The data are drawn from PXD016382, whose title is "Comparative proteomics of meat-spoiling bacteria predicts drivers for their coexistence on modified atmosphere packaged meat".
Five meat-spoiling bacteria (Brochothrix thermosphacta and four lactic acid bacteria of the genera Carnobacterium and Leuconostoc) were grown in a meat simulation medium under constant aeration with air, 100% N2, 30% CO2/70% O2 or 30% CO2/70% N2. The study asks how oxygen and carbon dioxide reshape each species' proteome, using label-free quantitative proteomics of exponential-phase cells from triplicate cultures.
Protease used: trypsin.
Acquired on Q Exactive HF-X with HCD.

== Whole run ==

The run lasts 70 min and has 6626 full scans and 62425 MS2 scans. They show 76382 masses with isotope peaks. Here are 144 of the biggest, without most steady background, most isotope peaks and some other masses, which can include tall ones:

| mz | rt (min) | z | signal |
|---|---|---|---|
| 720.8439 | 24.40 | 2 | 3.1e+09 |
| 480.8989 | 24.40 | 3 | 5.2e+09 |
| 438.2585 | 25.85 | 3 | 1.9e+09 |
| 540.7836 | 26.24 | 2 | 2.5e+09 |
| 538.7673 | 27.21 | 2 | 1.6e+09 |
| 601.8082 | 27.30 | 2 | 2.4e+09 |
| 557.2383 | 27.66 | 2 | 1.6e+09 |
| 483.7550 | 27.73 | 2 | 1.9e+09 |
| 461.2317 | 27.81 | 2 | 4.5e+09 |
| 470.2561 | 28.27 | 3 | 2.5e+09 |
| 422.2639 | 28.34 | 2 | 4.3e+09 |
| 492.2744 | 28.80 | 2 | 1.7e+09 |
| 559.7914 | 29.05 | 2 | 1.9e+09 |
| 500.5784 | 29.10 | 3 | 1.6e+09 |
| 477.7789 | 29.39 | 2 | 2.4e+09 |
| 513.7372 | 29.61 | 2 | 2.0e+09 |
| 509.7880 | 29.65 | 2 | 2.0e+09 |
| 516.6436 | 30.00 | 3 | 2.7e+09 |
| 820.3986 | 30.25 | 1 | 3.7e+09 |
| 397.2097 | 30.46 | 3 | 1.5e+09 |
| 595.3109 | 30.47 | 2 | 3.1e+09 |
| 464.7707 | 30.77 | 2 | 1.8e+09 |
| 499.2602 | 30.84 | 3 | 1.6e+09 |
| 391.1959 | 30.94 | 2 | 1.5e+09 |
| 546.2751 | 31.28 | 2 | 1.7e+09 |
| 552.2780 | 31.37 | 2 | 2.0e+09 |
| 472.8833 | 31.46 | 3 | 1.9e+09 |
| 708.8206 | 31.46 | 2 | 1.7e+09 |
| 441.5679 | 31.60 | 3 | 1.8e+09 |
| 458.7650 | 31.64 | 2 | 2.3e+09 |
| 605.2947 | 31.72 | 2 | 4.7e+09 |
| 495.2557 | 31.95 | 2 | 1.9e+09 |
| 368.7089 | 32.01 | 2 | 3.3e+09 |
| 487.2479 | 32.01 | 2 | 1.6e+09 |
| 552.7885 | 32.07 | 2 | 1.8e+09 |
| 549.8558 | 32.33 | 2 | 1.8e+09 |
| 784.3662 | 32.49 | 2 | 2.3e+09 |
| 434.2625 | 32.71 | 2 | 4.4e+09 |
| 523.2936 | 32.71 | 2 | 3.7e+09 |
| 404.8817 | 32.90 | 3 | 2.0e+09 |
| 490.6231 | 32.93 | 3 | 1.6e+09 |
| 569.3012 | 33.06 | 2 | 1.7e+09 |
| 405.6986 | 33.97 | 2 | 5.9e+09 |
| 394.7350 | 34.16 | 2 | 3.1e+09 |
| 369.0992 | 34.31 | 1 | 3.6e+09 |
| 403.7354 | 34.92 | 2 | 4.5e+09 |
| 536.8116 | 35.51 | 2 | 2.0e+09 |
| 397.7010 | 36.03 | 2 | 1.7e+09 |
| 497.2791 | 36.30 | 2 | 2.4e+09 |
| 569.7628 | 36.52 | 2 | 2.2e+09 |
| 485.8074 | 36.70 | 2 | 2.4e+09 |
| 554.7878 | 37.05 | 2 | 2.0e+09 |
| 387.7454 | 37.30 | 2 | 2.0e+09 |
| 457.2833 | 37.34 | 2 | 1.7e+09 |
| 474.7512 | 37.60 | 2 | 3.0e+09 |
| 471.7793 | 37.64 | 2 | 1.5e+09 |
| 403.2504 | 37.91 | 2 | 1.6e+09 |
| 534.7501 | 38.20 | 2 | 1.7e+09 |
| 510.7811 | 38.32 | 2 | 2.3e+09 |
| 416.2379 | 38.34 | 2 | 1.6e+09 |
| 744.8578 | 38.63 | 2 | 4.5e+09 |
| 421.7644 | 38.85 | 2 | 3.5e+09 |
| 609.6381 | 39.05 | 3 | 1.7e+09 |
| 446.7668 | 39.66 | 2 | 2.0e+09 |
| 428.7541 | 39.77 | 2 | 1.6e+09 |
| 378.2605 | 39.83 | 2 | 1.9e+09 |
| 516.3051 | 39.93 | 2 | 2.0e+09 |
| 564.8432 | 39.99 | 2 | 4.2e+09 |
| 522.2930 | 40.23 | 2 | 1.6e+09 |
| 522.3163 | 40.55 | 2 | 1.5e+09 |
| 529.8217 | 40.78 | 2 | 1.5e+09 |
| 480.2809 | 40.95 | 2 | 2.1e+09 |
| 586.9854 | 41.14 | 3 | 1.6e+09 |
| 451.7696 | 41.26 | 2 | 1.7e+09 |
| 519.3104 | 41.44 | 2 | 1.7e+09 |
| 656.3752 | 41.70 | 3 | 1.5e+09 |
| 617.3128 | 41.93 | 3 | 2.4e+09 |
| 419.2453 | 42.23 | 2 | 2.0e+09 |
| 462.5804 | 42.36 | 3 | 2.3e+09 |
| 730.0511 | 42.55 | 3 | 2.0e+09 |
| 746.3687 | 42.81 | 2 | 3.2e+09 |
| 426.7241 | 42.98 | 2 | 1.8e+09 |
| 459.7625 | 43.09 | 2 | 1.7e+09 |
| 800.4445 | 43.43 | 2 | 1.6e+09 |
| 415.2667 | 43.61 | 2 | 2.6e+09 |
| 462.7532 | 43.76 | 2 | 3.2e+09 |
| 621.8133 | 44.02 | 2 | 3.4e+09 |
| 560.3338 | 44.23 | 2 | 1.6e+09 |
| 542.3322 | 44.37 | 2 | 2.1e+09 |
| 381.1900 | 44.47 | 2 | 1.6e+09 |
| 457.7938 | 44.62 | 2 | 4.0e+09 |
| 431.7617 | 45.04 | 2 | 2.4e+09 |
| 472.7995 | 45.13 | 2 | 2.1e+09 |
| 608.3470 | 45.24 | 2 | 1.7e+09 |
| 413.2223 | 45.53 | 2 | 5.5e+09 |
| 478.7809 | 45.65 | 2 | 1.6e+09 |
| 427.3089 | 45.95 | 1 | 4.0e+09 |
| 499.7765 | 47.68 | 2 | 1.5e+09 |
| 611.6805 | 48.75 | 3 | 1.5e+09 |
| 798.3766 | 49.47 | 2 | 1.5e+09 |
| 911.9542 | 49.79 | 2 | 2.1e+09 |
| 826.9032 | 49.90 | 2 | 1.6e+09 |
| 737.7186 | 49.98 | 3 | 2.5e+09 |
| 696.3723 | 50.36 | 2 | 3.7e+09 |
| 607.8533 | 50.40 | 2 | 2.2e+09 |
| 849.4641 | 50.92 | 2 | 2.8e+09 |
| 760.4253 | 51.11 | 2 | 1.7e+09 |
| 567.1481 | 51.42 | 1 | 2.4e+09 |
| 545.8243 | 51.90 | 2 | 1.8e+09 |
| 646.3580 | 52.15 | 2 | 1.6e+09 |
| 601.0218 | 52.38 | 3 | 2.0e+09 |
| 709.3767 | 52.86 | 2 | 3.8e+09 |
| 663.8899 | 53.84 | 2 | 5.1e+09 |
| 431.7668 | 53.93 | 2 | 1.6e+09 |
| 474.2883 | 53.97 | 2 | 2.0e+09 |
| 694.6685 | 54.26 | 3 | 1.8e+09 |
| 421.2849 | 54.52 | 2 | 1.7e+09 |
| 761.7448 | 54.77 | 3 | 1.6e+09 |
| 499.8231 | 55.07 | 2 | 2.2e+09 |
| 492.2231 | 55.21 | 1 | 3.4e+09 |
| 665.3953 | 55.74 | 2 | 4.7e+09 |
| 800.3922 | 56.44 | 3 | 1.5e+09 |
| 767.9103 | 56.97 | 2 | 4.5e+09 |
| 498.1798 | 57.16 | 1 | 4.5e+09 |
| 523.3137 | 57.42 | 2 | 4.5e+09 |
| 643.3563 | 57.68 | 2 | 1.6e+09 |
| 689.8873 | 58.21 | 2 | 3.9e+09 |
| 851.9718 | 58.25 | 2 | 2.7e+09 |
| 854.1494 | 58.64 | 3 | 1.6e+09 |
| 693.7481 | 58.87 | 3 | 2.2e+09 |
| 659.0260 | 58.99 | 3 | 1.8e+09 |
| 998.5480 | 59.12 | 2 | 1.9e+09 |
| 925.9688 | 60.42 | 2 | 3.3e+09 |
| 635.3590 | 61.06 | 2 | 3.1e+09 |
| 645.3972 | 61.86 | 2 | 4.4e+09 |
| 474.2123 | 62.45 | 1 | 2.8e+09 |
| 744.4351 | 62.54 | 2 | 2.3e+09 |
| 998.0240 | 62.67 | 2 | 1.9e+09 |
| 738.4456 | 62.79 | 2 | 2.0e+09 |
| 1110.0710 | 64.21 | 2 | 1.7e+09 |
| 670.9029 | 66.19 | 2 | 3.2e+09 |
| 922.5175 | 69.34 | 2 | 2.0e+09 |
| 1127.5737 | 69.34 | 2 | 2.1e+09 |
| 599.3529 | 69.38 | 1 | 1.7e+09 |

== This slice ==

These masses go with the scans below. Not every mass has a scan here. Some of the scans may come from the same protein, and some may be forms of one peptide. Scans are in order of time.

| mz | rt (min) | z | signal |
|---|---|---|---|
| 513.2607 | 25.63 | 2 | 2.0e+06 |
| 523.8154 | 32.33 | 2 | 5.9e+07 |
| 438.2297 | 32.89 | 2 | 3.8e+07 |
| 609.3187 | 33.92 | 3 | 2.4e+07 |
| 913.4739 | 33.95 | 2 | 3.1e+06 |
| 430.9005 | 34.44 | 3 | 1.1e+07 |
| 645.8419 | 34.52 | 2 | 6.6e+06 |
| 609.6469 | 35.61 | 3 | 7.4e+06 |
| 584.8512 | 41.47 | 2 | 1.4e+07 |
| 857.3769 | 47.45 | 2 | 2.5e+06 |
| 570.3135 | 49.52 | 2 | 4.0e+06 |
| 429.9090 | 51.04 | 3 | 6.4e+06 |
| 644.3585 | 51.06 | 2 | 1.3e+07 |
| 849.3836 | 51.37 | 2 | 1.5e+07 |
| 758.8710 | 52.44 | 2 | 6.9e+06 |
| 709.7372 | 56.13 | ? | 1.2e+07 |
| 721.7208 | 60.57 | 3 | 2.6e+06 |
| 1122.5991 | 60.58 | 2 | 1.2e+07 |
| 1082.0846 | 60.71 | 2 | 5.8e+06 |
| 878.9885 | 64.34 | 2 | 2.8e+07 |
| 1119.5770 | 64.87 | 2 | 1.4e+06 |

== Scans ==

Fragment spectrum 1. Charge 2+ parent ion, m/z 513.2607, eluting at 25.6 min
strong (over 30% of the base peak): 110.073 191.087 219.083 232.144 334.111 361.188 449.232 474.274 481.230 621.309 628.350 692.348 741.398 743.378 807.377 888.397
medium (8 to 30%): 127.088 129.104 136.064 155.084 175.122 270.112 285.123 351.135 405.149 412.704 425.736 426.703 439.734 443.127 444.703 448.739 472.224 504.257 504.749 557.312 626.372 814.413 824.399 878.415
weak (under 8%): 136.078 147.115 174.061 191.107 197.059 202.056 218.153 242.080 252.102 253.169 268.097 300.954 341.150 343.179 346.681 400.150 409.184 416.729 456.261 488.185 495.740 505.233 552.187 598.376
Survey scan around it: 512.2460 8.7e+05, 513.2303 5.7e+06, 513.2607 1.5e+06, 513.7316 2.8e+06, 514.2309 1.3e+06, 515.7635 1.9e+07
ID: LRGEGLDHE (confident)
From: Replication initiator protein (BN424_pb0001, A0A1Z5AZ26)
Fragment annotation:
m/z 110.07: imm. H
m/z 253.17: b2-NH3
m/z 285.12: y2
m/z 341.15: y6-H2O++
m/z 400.15: y3
m/z 439.73: b8++
m/z 456.26: b4
m/z 504.26: precursor-H2O++
m/z 504.75: precursor-NH3++
m/z 598.38: a6
m/z 626.37: b6
m/z 741.40: b7
Probably mixed in: M[+15.9949]ADAM[+15.9949]IEGR/2 at m/z 513.23, with y1 175.12, b2 219.08, y2 232.14, b3 334.11, y3 361.19, b4 405.15, y4 474.27, b5 552.19, y5 621.31, y6 692.35, y7 807.38, y8 878.42

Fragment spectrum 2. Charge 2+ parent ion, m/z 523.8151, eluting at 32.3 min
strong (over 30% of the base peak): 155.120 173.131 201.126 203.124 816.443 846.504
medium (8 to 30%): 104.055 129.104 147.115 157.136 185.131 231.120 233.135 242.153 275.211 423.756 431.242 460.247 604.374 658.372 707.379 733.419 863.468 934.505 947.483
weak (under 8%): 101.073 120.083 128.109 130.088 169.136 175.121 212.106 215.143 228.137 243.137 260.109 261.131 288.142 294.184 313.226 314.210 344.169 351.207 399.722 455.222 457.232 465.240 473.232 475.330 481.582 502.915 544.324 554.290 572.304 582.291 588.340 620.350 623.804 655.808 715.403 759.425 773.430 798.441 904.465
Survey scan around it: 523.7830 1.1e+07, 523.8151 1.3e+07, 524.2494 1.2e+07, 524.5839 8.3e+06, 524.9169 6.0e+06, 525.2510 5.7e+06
ID: SIIEETVKK (confident)
From: Cytidylate kinase (cmk, A0AAW9K8D0)
Fragment annotation:
m/z 129.10: y1-H2O
m/z 130.09: y1-NH3
m/z 147.12: y1
m/z 173.13: a2
m/z 201.13: b2
m/z 215.14: internal IE-CO
m/z 243.14: internal IE
m/z 275.21: y2
m/z 314.21: b3
m/z 423.76: y7++
m/z 473.23: internal IEET
m/z 475.33: y4
m/z 554.29: b5-H2O
m/z 572.30: b5
m/z 604.37: y5
m/z 715.40: y6-H2O
m/z 733.42: y6
m/z 846.50: y7
Probably mixed in: M[+15.9949]LM[+15.9949]MQMGQKPSEK/3 at m/z 524.25, with b2 261.13, y4 460.25, y5 588.34, y7 773.43, y8 904.47

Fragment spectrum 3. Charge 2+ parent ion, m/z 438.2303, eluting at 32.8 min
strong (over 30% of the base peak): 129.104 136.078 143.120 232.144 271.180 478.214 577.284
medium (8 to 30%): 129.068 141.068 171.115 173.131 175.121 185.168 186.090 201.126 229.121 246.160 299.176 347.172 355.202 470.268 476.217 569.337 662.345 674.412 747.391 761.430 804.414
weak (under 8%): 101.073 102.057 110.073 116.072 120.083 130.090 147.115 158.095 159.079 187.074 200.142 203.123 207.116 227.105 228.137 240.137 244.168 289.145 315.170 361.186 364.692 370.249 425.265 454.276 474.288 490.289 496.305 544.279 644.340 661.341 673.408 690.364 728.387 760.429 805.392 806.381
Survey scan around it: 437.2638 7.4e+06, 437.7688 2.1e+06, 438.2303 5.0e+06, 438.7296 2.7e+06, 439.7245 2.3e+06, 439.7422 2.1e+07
ID: AGGIVMDGR (confident)
From: Cytidylate kinase (cmk, A0AAW9K8D0)
Fragment annotation:
m/z 101.07: a2
m/z 129.07: b2
m/z 158.10: a3
m/z 175.12: y1
m/z 186.09: b3
m/z 228.14: internal GGI
m/z 232.14: y2
m/z 271.18: a4
m/z 289.15: y5++
m/z 299.18: b4
m/z 347.17: y3
m/z 478.21: y4
m/z 577.28: y5
m/z 690.36: y6
m/z 747.39: y7
m/z 804.41: y8

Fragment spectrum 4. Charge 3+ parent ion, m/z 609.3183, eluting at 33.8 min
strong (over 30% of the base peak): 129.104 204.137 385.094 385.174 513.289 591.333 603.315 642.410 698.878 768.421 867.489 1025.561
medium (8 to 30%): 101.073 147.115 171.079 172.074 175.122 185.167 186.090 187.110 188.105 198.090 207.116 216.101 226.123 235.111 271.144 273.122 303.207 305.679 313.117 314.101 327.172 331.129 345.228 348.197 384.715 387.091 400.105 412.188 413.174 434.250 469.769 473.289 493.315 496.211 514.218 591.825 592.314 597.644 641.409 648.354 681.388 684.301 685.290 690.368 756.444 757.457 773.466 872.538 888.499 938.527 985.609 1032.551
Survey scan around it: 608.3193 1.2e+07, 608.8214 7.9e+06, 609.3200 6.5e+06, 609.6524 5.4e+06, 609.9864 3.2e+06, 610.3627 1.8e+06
ID: QSDVTNGVSAVSAHQAVR (confident)
From: Cytidylate kinase (cmk, A0AAW9K8D0)
Fragment annotation:
m/z 101.07: a1
m/z 172.07: internal NG
m/z 175.12: y1
m/z 187.11: internal VS
m/z 188.11: a2
m/z 198.09: b2-H2O
m/z 216.10: b2
m/z 271.14: internal NGV
m/z 273.12: internal TNG
m/z 305.68: y5++
m/z 313.12: b3-H2O
m/z 314.10: b3-NH3
m/z 331.13: b3
m/z 345.23: y3
m/z 384.72: y7++
m/z 412.19: b4-H2O
m/z 413.17: b4-NH3
m/z 434.25: y8++
m/z 469.77: y9++
m/z 473.29: y4
m/z 513.29: y10++
m/z 514.22: b5-NH3
m/z 591.33: y12++
m/z 603.32: precursor-H2O+++
m/z 648.35: y13++
m/z 681.39: y6
m/z 684.30: b7-H2O
m/z 685.29: b7-NH3
m/z 690.37: y14-NH3++
m/z 698.88: y14++
m/z 768.42: y7
m/z 867.49: y8
m/z 938.53: y9
m/z 1025.56: y10

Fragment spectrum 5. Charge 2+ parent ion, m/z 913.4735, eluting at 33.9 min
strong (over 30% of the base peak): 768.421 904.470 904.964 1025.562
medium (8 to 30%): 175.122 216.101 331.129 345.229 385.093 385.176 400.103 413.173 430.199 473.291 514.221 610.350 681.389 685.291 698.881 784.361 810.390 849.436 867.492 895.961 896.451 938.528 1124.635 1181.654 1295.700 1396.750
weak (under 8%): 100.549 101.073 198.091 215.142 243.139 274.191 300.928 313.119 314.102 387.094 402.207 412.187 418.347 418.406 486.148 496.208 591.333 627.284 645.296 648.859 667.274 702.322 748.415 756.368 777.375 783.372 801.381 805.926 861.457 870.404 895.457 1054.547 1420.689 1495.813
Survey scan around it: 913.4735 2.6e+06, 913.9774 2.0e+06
The same neutral mass as scan 4, at another charge and at about the same time. Recurring here: that scan's y4, y6, y7, y8, y9, y10, y12++ and y14++.
ID: QSDVTNGVSAVSAHQAVR (confident)
From: Cytidylate kinase (cmk, A0AAW9K8D0)
Fragment annotation:
m/z 101.07: a1
m/z 175.12: y1
m/z 198.09: b2-H2O
m/z 216.10: b2
m/z 274.19: y2
m/z 313.12: b3-H2O
m/z 314.10: b3-NH3
m/z 331.13: b3
m/z 345.23: y3
m/z 402.21: a4
m/z 412.19: b4-H2O
m/z 413.17: b4-NH3
m/z 430.20: b4
m/z 473.29: y4
m/z 514.22: b5-NH3
m/z 591.33: y12++
m/z 610.35: y5
m/z 627.28: b6-H2O
m/z 645.30: b6
m/z 681.39: y6
m/z 685.29: b7-NH3
m/z 698.88: y14++
m/z 702.32: b7
m/z 748.42: y15++
m/z 768.42: y7
m/z 783.37: b8-H2O
m/z 784.36: b8-NH3
m/z 801.38: b8
m/z 805.93: y16++
m/z 849.44: y17++
m/z 867.49: y8
m/z 870.40: b9-H2O
m/z 904.47: precursor-H2O++
m/z 904.96: precursor-NH3++
m/z 938.53: y9
m/z 1025.56: y10
m/z 1124.64: y11
m/z 1181.65: y12
m/z 1295.70: y13
m/z 1396.75: y14
m/z 1495.81: y15

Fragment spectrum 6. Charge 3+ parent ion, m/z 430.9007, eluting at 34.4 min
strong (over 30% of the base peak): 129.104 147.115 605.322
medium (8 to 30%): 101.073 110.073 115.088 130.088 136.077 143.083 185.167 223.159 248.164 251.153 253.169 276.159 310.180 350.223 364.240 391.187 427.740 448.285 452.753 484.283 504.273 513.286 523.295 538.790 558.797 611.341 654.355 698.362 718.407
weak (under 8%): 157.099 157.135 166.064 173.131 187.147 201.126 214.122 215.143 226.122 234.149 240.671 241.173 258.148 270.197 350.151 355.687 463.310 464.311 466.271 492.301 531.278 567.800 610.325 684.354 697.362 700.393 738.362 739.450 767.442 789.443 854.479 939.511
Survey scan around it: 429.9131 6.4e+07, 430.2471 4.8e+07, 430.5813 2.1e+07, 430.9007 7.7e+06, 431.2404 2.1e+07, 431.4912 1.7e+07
ID: GVETHLSYVASK (confident)
From: Replication initiator protein (BN424_pb0001, A0A1Z5AZ26)
Fragment annotation:
m/z 110.07: imm. H
m/z 129.10: a2
m/z 130.09: y1-NH3
m/z 136.08: imm. Y
m/z 147.12: y1
m/z 157.10: b2
m/z 234.15: y2
m/z 258.15: a3
m/z 452.75: y8++
m/z 558.80: y10-H2O++
m/z 567.80: y10++
m/z 654.36: y6
m/z 767.44: y7
Probably mixed in: VLHIQSSGGVYK/3 at m/z 429.91, with y2 310.18, b3 350.22, b4 463.31, y4 466.27, y5 523.30, y6 610.33, y7 697.36

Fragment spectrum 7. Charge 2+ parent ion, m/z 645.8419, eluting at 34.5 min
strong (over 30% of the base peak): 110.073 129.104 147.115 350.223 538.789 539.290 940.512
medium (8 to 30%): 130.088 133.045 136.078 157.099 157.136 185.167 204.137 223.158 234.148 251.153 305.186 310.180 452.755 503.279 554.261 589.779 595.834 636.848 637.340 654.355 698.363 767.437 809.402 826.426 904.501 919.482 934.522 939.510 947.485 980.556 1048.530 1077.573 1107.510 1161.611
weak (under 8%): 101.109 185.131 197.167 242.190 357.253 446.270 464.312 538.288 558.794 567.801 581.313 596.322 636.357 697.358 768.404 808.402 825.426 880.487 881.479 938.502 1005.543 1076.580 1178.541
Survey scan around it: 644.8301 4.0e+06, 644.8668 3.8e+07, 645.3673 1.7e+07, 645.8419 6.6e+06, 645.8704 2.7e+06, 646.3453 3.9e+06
The same neutral mass as scan 6, in a different charge state and at about the same time. The peaks in common include that scan's b2, y1, y2, y6, y7, y8++ and y10++.
ID: GVETHLSYVASK (probable)
From: Replication initiator protein (BN424_pb0001, A0A1Z5AZ26)
Fragment annotation:
m/z 101.11: imm. K
m/z 110.07: imm. H
m/z 129.10: a2
m/z 130.09: y1-NH3
m/z 136.08: imm. Y
m/z 147.12: y1
m/z 157.10: b2
m/z 234.15: y2
m/z 305.19: y3
m/z 452.76: y8++
m/z 503.28: y9++
m/z 558.79: y10-H2O++
m/z 567.80: y10++
m/z 637.34: b6
m/z 654.36: y6
m/z 767.44: y7
m/z 904.50: y8
m/z 1005.54: y9
Probably mixed in: KIESGSIELEGK/2 at m/z 645.36, with y2 204.14, b2 242.19, y4 446.27, y9 919.48, y10 1048.53, y11 1161.61

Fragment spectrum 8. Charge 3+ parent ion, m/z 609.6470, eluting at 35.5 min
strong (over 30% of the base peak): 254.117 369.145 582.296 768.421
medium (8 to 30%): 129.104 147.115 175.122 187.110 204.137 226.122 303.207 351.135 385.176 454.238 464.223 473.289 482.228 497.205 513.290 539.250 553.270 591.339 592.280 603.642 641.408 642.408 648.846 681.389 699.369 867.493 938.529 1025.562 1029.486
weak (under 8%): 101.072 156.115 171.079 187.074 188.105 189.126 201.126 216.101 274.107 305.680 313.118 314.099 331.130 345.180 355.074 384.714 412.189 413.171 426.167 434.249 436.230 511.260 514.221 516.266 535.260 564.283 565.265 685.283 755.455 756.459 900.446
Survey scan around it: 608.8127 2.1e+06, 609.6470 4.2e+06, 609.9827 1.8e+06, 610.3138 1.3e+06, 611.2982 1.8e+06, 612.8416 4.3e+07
Compared with scan 4, this peptide measures about 0.99 Da heavier. The peaks in common include that scan's y6, y7, y7++, y8, y8++, y9, y10 and y10++. Moved by the same mass, divided by the ion's charge: that scan's y13++ to 648.85, y14++ to 699.37.
ID: QSDVTN[+0.9840]GVSAVSAHQAVR (confident)
From: Cytidylate kinase (cmk, A0AAW9K8D0)
Fragment annotation:
m/z 101.07: a1
m/z 175.12: y1
m/z 188.11: a2
m/z 216.10: b2
m/z 274.11: internal TN[+0.9840]G
m/z 305.68: y5++
m/z 313.12: b3-H2O
m/z 314.10: b3-NH3
m/z 331.13: b3
m/z 345.18: internal SAVS
m/z 384.71: y7++
m/z 412.19: b4-H2O
m/z 413.17: b4-NH3
m/z 434.25: y8++
m/z 473.29: y4
m/z 513.29: y10++
m/z 514.22: b5-NH3
m/z 603.64: precursor-H2O+++
m/z 648.85: y13++
m/z 681.39: y6
m/z 685.28: b7-H2O
m/z 699.37: y14++
m/z 768.42: y7
m/z 867.49: y8
m/z 938.53: y9
m/z 1025.56: y10

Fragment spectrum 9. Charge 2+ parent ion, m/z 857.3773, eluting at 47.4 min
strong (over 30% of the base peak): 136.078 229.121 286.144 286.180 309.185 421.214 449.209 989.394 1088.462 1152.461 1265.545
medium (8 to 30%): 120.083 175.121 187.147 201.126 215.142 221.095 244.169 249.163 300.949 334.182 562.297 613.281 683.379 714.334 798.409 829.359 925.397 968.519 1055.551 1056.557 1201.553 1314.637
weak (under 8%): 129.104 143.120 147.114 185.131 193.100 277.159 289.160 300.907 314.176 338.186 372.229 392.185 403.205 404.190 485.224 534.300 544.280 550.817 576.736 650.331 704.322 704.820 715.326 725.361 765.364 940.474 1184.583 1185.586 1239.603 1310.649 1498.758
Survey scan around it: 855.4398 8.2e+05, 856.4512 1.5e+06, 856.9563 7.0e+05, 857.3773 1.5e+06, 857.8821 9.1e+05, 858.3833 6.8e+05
ID: DLGYIYC[+57.0215]DTGAM[+15.9949]YR (confident)
From: Cytidylate kinase (cmk, A0AAW9K8D0)
Fragment annotation:
m/z 136.08: imm. Y
m/z 175.12: y1
m/z 193.10: internal GY-CO
m/z 201.13: a2
m/z 221.10: internal GY
m/z 229.12: b2
m/z 249.16: internal YI-CO
m/z 277.16: internal YI
m/z 286.14: b3
m/z 334.18: internal LGY
m/z 338.19: y2
m/z 421.21: a4
m/z 449.21: b4
m/z 485.22: y3
m/z 534.30: a5
m/z 544.28: b5-H2O
m/z 562.30: b5
m/z 576.74: y9++
m/z 613.28: y5
m/z 650.33: y6-CH4SO
m/z 714.33: y6
m/z 725.36: b6
m/z 765.36: y7-CH4SO
m/z 829.36: y7
m/z 925.40: y8-CH4SO
m/z 989.39: y8
m/z 1088.46: y9-CH4SO
m/z 1152.46: y9
m/z 1201.55: y10-CH4SO
m/z 1265.55: y10

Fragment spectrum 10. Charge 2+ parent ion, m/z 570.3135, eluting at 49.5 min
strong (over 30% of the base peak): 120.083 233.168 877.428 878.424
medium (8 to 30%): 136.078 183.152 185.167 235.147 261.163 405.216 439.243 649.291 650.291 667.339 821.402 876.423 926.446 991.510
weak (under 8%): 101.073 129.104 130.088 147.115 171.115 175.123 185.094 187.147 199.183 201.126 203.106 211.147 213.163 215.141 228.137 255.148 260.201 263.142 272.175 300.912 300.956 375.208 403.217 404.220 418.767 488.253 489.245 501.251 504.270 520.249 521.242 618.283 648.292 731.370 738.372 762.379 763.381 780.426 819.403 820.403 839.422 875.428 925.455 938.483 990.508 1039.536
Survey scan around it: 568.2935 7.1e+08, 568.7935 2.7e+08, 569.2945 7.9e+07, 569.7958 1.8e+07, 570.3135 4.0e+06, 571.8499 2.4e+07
ID: VYPLYDELK (confident)
From: Replication initiator protein (BN424_pb0001, A0A1Z5AZ26)
Fragment annotation:
m/z 129.10: y1-H2O
m/z 130.09: y1-NH3
m/z 136.08: imm. Y
m/z 147.12: y1
m/z 235.15: a2
m/z 260.20: y2
m/z 263.14: b2
m/z 439.24: y7++
m/z 504.27: y4
m/z 667.34: y5
m/z 780.43: y6

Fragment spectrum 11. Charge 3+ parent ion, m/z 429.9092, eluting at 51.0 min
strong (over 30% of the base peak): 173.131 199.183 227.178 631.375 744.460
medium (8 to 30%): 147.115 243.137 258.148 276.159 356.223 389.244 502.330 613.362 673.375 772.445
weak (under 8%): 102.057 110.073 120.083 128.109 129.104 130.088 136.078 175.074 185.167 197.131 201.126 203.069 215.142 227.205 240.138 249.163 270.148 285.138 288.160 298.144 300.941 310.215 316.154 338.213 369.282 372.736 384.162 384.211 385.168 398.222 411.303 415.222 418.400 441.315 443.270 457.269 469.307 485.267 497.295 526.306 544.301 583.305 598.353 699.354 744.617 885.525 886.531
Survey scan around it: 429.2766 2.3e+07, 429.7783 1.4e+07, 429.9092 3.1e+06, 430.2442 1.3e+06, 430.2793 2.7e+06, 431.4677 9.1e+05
ID: SIDSIVFHIEK (confident)
From: Replication initiator protein (BN424_pb0001, A0A1Z5AZ26)
Fragment annotation:
m/z 102.06: imm. E
m/z 110.07: imm. H
m/z 120.08: imm. F
m/z 129.10: y1-H2O
m/z 130.09: y1-NH3
m/z 147.12: y1
m/z 173.13: a2
m/z 201.13: b2
m/z 258.15: y2-H2O
m/z 276.16: y2
m/z 288.16: a3
m/z 298.14: b3-H2O
m/z 316.15: b3
m/z 384.21: internal VFH
m/z 389.24: y3
m/z 398.22: internal FHI
m/z 415.22: internal DSIV
m/z 443.27: y7++
m/z 497.30: internal IVFH
m/z 526.31: y4
m/z 544.30: y9++
m/z 673.38: y5
m/z 772.45: y6
m/z 885.53: y7

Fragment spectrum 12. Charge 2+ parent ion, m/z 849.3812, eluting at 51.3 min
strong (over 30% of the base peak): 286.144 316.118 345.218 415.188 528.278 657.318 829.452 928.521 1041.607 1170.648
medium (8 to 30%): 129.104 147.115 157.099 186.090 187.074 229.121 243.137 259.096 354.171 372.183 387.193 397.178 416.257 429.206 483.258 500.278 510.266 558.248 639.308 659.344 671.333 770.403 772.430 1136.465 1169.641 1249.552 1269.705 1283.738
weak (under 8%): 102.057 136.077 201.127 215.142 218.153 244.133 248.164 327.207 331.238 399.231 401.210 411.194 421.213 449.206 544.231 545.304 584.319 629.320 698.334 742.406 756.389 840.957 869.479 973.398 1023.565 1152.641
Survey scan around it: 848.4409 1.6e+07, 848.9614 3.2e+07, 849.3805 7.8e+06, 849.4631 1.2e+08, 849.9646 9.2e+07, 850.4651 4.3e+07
Compared with scan 9, this peptide measures about 15.99 Da lighter. Recurring here: scan 9's b2, b3 and b4. Shifted by that mass: scan 9's y6 to 698.33, y8 to 973.40, y9 to 1136.47, y10 to 1249.55.
ID: DLGYIYC[+57.0215]DTGAMYR (probable)
From: Cytidylate kinase (cmk, A0AAW9K8D0)
Fragment annotation:
m/z 136.08: imm. Y
m/z 201.13: a2
m/z 229.12: b2
m/z 286.14: b3
m/z 421.21: a4
m/z 449.21: b4
m/z 698.33: y6
m/z 973.40: y8
m/z 1136.47: y9
m/z 1249.55: y10
Probably mixed in: VGEEIEIVGINEAPTK/2 at m/z 849.46, with y1 147.12, b2 157.10, y2 248.16, y3 345.22, b4 415.19, y4 416.26, y5 545.30, b6 657.32, y6 659.34, b7 770.40, y7 772.43, y8 829.45, y9 928.52, y10 1041.61, y11 1170.65, y12 1283.74

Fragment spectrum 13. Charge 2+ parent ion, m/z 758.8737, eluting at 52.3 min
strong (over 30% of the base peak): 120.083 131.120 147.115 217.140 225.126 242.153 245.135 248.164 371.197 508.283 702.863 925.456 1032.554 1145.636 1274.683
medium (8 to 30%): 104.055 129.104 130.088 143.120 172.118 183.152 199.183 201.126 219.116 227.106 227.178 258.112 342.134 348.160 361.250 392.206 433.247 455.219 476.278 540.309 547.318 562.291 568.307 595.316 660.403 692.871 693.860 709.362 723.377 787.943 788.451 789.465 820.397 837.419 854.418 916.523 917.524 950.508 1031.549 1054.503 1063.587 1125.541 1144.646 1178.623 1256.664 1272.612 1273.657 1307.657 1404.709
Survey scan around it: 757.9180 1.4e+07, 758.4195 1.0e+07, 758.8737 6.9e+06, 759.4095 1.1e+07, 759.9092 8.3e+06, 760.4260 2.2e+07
ID: MLFAEAMQSPYTK (confident)
From: Replication initiator protein (BN424_pb0001, A0A1Z5AZ26)
Fragment annotation:
m/z 104.06: imm. M
m/z 120.08: imm. F
m/z 129.10: y1-H2O
m/z 130.09: y1-NH3
m/z 147.12: y1
m/z 217.14: a2
m/z 245.14: b2
m/z 248.16: y2
m/z 348.16: internal FAE
m/z 392.21: b3
m/z 508.28: y4
m/z 595.32: y5
m/z 723.38: y6
m/z 854.42: y7
m/z 925.46: y8
m/z 1054.50: y9
m/z 1125.54: y10
m/z 1272.61: y11
Probably mixed in: IPEDLLQFEGQTK/2 at m/z 759.41, with y4 433.25, b4 455.22, y5 562.29, b5 568.31, y6 709.36, y7 837.42, y8 950.51, y9 1063.59, y10 1178.62, y11 1307.66

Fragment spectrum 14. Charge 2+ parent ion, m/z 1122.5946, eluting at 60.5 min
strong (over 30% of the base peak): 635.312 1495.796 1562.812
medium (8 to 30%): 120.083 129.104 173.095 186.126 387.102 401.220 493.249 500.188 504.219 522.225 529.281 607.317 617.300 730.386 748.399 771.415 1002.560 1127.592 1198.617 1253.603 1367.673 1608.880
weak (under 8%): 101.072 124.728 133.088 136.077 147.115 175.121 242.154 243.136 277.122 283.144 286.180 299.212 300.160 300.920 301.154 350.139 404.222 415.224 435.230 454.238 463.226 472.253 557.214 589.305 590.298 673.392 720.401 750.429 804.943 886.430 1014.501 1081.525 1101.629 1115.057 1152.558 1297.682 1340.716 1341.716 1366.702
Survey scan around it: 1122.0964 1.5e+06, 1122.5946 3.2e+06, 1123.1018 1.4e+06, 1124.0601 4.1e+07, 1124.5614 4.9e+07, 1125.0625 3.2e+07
ID: TAIEGYLPTVALQDLEQPER as its M+1 isotope (confident)
From: Replication initiator protein (BN424_pb0001, A0A1Z5AZ26)
Fragment annotation:
m/z 101.07: imm. Q
m/z 136.08: imm. Y
m/z 173.10: b2
m/z 175.12: y1
m/z 242.15: internal LQ
m/z 243.14: internal IE
m/z 286.18: b3
m/z 300.16: internal IEG
m/z 350.14: internal EGY
m/z 401.22: y3
m/z 415.22: b4
m/z 454.24: b5-H2O
m/z 463.23: internal IEGY
m/z 529.28: y4
m/z 607.32: a6
m/z 617.30: b6-H2O
m/z 635.31: b6
m/z 720.40: a7
m/z 730.39: b7-H2O
m/z 748.40: b7
m/z 771.42: y6
m/z 804.94: y14++
m/z 1014.50: y8
m/z 1127.59: y9
m/z 1198.62: y10
m/z 1297.68: y11
m/z 1495.80: y13
m/z 1608.88: y14

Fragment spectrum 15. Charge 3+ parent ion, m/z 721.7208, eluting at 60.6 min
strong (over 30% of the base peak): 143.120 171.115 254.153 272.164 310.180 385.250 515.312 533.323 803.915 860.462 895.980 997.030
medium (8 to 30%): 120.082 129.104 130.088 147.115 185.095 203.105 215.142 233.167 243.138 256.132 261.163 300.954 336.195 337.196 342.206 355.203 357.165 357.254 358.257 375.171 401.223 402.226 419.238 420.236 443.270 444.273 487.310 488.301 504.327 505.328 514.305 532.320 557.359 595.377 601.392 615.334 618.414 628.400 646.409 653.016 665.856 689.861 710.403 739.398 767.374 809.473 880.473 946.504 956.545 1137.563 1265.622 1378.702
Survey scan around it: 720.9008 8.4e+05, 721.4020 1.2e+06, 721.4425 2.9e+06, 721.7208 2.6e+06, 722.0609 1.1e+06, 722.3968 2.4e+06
ID: GITTALEVLQQEIADRDYK (probable)
From: Cytidylate kinase (cmk, A0AAW9K8D0)
Fragment annotation:
m/z 129.10: y1-H2O
m/z 130.09: y1-NH3
m/z 143.12: a2
m/z 147.12: y1
m/z 171.12: b2
m/z 185.10: internal TT-H2O
m/z 203.11: internal TT
m/z 215.14: internal IT
m/z 243.14: internal LE
m/z 254.15: b3-H2O
m/z 272.16: b3
m/z 310.18: y2
m/z 342.21: internal LEV
m/z 355.20: b4-H2O
m/z 689.86: y11++
m/z 739.40: y12++
m/z 767.37: y6
m/z 803.92: y13++
m/z 860.46: y14++
m/z 895.98: y15++
m/z 946.50: y16++
m/z 997.03: y17++
m/z 1137.56: y9
m/z 1265.62: y10
m/z 1378.70: y11

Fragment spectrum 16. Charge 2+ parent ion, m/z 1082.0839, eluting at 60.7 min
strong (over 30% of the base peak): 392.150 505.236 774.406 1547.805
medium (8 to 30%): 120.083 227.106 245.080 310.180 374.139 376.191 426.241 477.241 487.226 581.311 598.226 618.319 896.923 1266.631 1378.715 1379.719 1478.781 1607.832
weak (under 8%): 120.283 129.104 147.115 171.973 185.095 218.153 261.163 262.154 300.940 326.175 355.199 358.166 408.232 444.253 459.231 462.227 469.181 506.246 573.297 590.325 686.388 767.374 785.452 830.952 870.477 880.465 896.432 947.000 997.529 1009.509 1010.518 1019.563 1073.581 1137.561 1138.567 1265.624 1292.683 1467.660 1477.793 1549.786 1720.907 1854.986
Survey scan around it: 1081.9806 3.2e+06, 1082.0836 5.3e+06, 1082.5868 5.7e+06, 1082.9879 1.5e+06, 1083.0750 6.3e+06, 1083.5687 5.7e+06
Same neutral mass as scan 15, at another charge and at about the same time. The peaks in common include scan 15's y1, y2, y6, y9, y10 and y11.
ID: GITTALEVLQQEIADRDYK (confident)
From: Cytidylate kinase (cmk, A0AAW9K8D0)
Fragment annotation:
m/z 129.10: y1-H2O
m/z 147.12: y1
m/z 310.18: y2
m/z 355.20: b4-H2O
m/z 426.24: b5-H2O
m/z 444.25: b5
m/z 581.31: y4
m/z 686.39: b7
m/z 767.37: y6
m/z 785.45: b8
m/z 880.47: y7
m/z 1009.51: y8
m/z 1010.52: y8 isotope
m/z 1073.58: precursor-NH3++
m/z 1137.56: y9
m/z 1138.57: y9 isotope
m/z 1265.62: y10
m/z 1266.63: y10 isotope
m/z 1378.72: y11
m/z 1379.72: y11 isotope
m/z 1477.79: y12

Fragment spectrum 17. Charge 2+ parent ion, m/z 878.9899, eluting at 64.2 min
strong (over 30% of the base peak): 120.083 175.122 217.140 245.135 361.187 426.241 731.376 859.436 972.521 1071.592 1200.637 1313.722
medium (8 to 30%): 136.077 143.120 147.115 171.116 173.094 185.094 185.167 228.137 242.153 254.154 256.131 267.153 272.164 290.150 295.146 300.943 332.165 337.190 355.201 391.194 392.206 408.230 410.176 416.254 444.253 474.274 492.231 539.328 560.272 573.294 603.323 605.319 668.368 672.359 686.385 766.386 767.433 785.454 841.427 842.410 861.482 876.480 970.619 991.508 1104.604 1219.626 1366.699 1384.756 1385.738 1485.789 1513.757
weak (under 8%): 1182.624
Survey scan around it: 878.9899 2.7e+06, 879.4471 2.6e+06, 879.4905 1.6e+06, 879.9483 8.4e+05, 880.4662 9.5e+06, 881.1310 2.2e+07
Compared with scan 15, this peptide measures about 406.18 Da lighter. Recurring here: scan 15's b2 and b3. Moved by the same mass: that scan's y9 to 731.38 (y6 here), y10 to 859.44 (y7 here), y11 to 972.52 (y8 here).
ID: GITTALEVLQQEIADR (confident)
From: Cytidylate kinase (cmk, A0AAW9K8D0)
Fragment annotation:
m/z 143.12: a2
m/z 171.12: b2
m/z 173.09: internal TA
m/z 175.12: y1
m/z 242.15: internal LQ
m/z 254.15: b3-H2O
m/z 272.16: b3
m/z 290.15: y2
m/z 355.20: b4-H2O
m/z 361.19: y3
m/z 416.25: a5
m/z 426.24: b5-H2O
m/z 444.25: b5
m/z 474.27: y4
m/z 539.33: b6-H2O
m/z 603.32: y5
m/z 668.37: b7-H2O
m/z 686.39: b7
m/z 731.38: y6
m/z 767.43: b8-H2O
m/z 785.45: b8
m/z 841.43: y7-H2O
m/z 842.41: y7-NH3
m/z 859.44: y7
m/z 972.52: y8
m/z 1071.59: y9
m/z 1182.62: y10-H2O
m/z 1200.64: y10
m/z 1313.72: y11
m/z 1384.76: y12
Probably mixed in: MIFFDIDGTLLTDEK/2 at m/z 879.45, with y1 147.12, b2 245.14, b3 392.21, y5 605.32, y8 876.48, y9 991.51, y11 1219.63, y12 1366.70, y13 1513.76

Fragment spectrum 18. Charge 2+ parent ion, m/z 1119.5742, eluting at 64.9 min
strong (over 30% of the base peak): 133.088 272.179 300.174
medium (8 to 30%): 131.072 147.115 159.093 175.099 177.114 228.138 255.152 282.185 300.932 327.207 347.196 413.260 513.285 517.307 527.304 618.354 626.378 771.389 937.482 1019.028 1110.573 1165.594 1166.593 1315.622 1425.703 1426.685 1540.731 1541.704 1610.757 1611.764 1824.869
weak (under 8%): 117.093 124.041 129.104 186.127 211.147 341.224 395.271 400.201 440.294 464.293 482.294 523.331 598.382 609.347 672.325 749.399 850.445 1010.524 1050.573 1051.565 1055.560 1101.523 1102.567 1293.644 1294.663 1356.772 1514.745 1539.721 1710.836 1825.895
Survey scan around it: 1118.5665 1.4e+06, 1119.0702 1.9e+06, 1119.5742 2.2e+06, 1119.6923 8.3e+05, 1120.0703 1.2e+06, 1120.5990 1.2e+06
ID: WLINVADMQDISTMTGLAEK as its M+2 isotope (confident)
From: Replication initiator protein (BN424_pb0001, A0A1Z5AZ26)
Fragment annotation:
m/z 129.10: y1-H2O
m/z 147.12: y1
m/z 159.09: imm. W
m/z 272.18: a2
m/z 300.17: b2
m/z 327.21: internal INV
m/z 341.22: internal LIN
m/z 347.20: y3
m/z 413.26: b3
m/z 440.29: internal LINV
m/z 517.31: y5
m/z 527.30: b4
m/z 598.38: a5
m/z 609.35: b5-NH3
m/z 618.35: y6
m/z 626.38: b5
m/z 749.40: y7
m/z 850.45: y8
m/z 937.48: y9
m/z 1050.57: y10
m/z 1165.59: y11
m/z 1166.59: y11 isotope
m/z 1293.64: y12
m/z 1539.72: y14
m/z 1540.73: y14 isotope
m/z 1610.76: y15
m/z 1611.76: y15 isotope

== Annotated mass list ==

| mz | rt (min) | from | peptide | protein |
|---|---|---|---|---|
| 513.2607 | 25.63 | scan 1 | LRGEGLDHE | Replication initiator protein (A0A1Z5AZ26) |
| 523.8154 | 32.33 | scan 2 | SIIEETVKK | cmk |
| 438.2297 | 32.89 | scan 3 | AGGIVMDGR | cmk |
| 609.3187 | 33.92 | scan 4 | QSDVTNGVSAVSAHQAVR | cmk |
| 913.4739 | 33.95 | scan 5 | QSDVTNGVSAVSAHQAVR | cmk |
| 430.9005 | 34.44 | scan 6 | GVETHLSYVASK | Replication initiator protein (A0A1Z5AZ26) |
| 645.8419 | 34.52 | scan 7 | GVETHLSYVASK | Replication initiator protein (A0A1Z5AZ26) |
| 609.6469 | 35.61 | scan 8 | QSDVTN[+0.9840]GVSAVSAHQAVR | cmk |
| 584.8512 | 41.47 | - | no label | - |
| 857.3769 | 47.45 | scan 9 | DLGYIYC[+57.0215]DTGAM[+15.9949]YR | cmk |
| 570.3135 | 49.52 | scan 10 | VYPLYDELK | Replication initiator protein (A0A1Z5AZ26) |
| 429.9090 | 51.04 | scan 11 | SIDSIVFHIEK | Replication initiator protein (A0A1Z5AZ26) |
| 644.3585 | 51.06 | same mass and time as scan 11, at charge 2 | SIDSIVFHIEK | Replication initiator protein (A0A1Z5AZ26) |
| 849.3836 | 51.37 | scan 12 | DLGYIYC[+57.0215]DTGAMYR | cmk |
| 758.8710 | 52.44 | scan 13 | MLFAEAMQSPYTK | Replication initiator protein (A0A1Z5AZ26) |
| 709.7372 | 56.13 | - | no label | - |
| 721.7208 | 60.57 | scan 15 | GITTALEVLQQEIADRDYK | cmk |
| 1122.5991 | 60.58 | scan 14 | TAIEGYLPTVALQDLEQPER as its M+1 isotope | Replication initiator protein (A0A1Z5AZ26) |
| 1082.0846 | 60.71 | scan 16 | GITTALEVLQQEIADRDYK | cmk |
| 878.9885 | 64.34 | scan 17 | GITTALEVLQQEIADR | cmk |
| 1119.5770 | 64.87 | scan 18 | WLINVADMQDISTMTGLAEK as its M+2 isotope | Replication initiator protein (A0A1Z5AZ26) |

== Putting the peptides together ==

- Scans 1, 6, 7, 10, 11, 13, 14 and 18: 7 peptides of Replication initiator protein (BN424_pb0001, A0A1Z5AZ26). These scans cover residues 11-21, 52-64, 70-98, 105-116, 131-150 and 193-201 of its 201 residues.
- Scans 2, 3, 4, 5, 8, 9, 12, 15, 16 and 17: 6 peptides of Cytidylate kinase (cmk, A0AAW9K8D0). These scans cover residues 28-41, 93-110, 123-131, 166-184 and 218-226 of its 226 residues.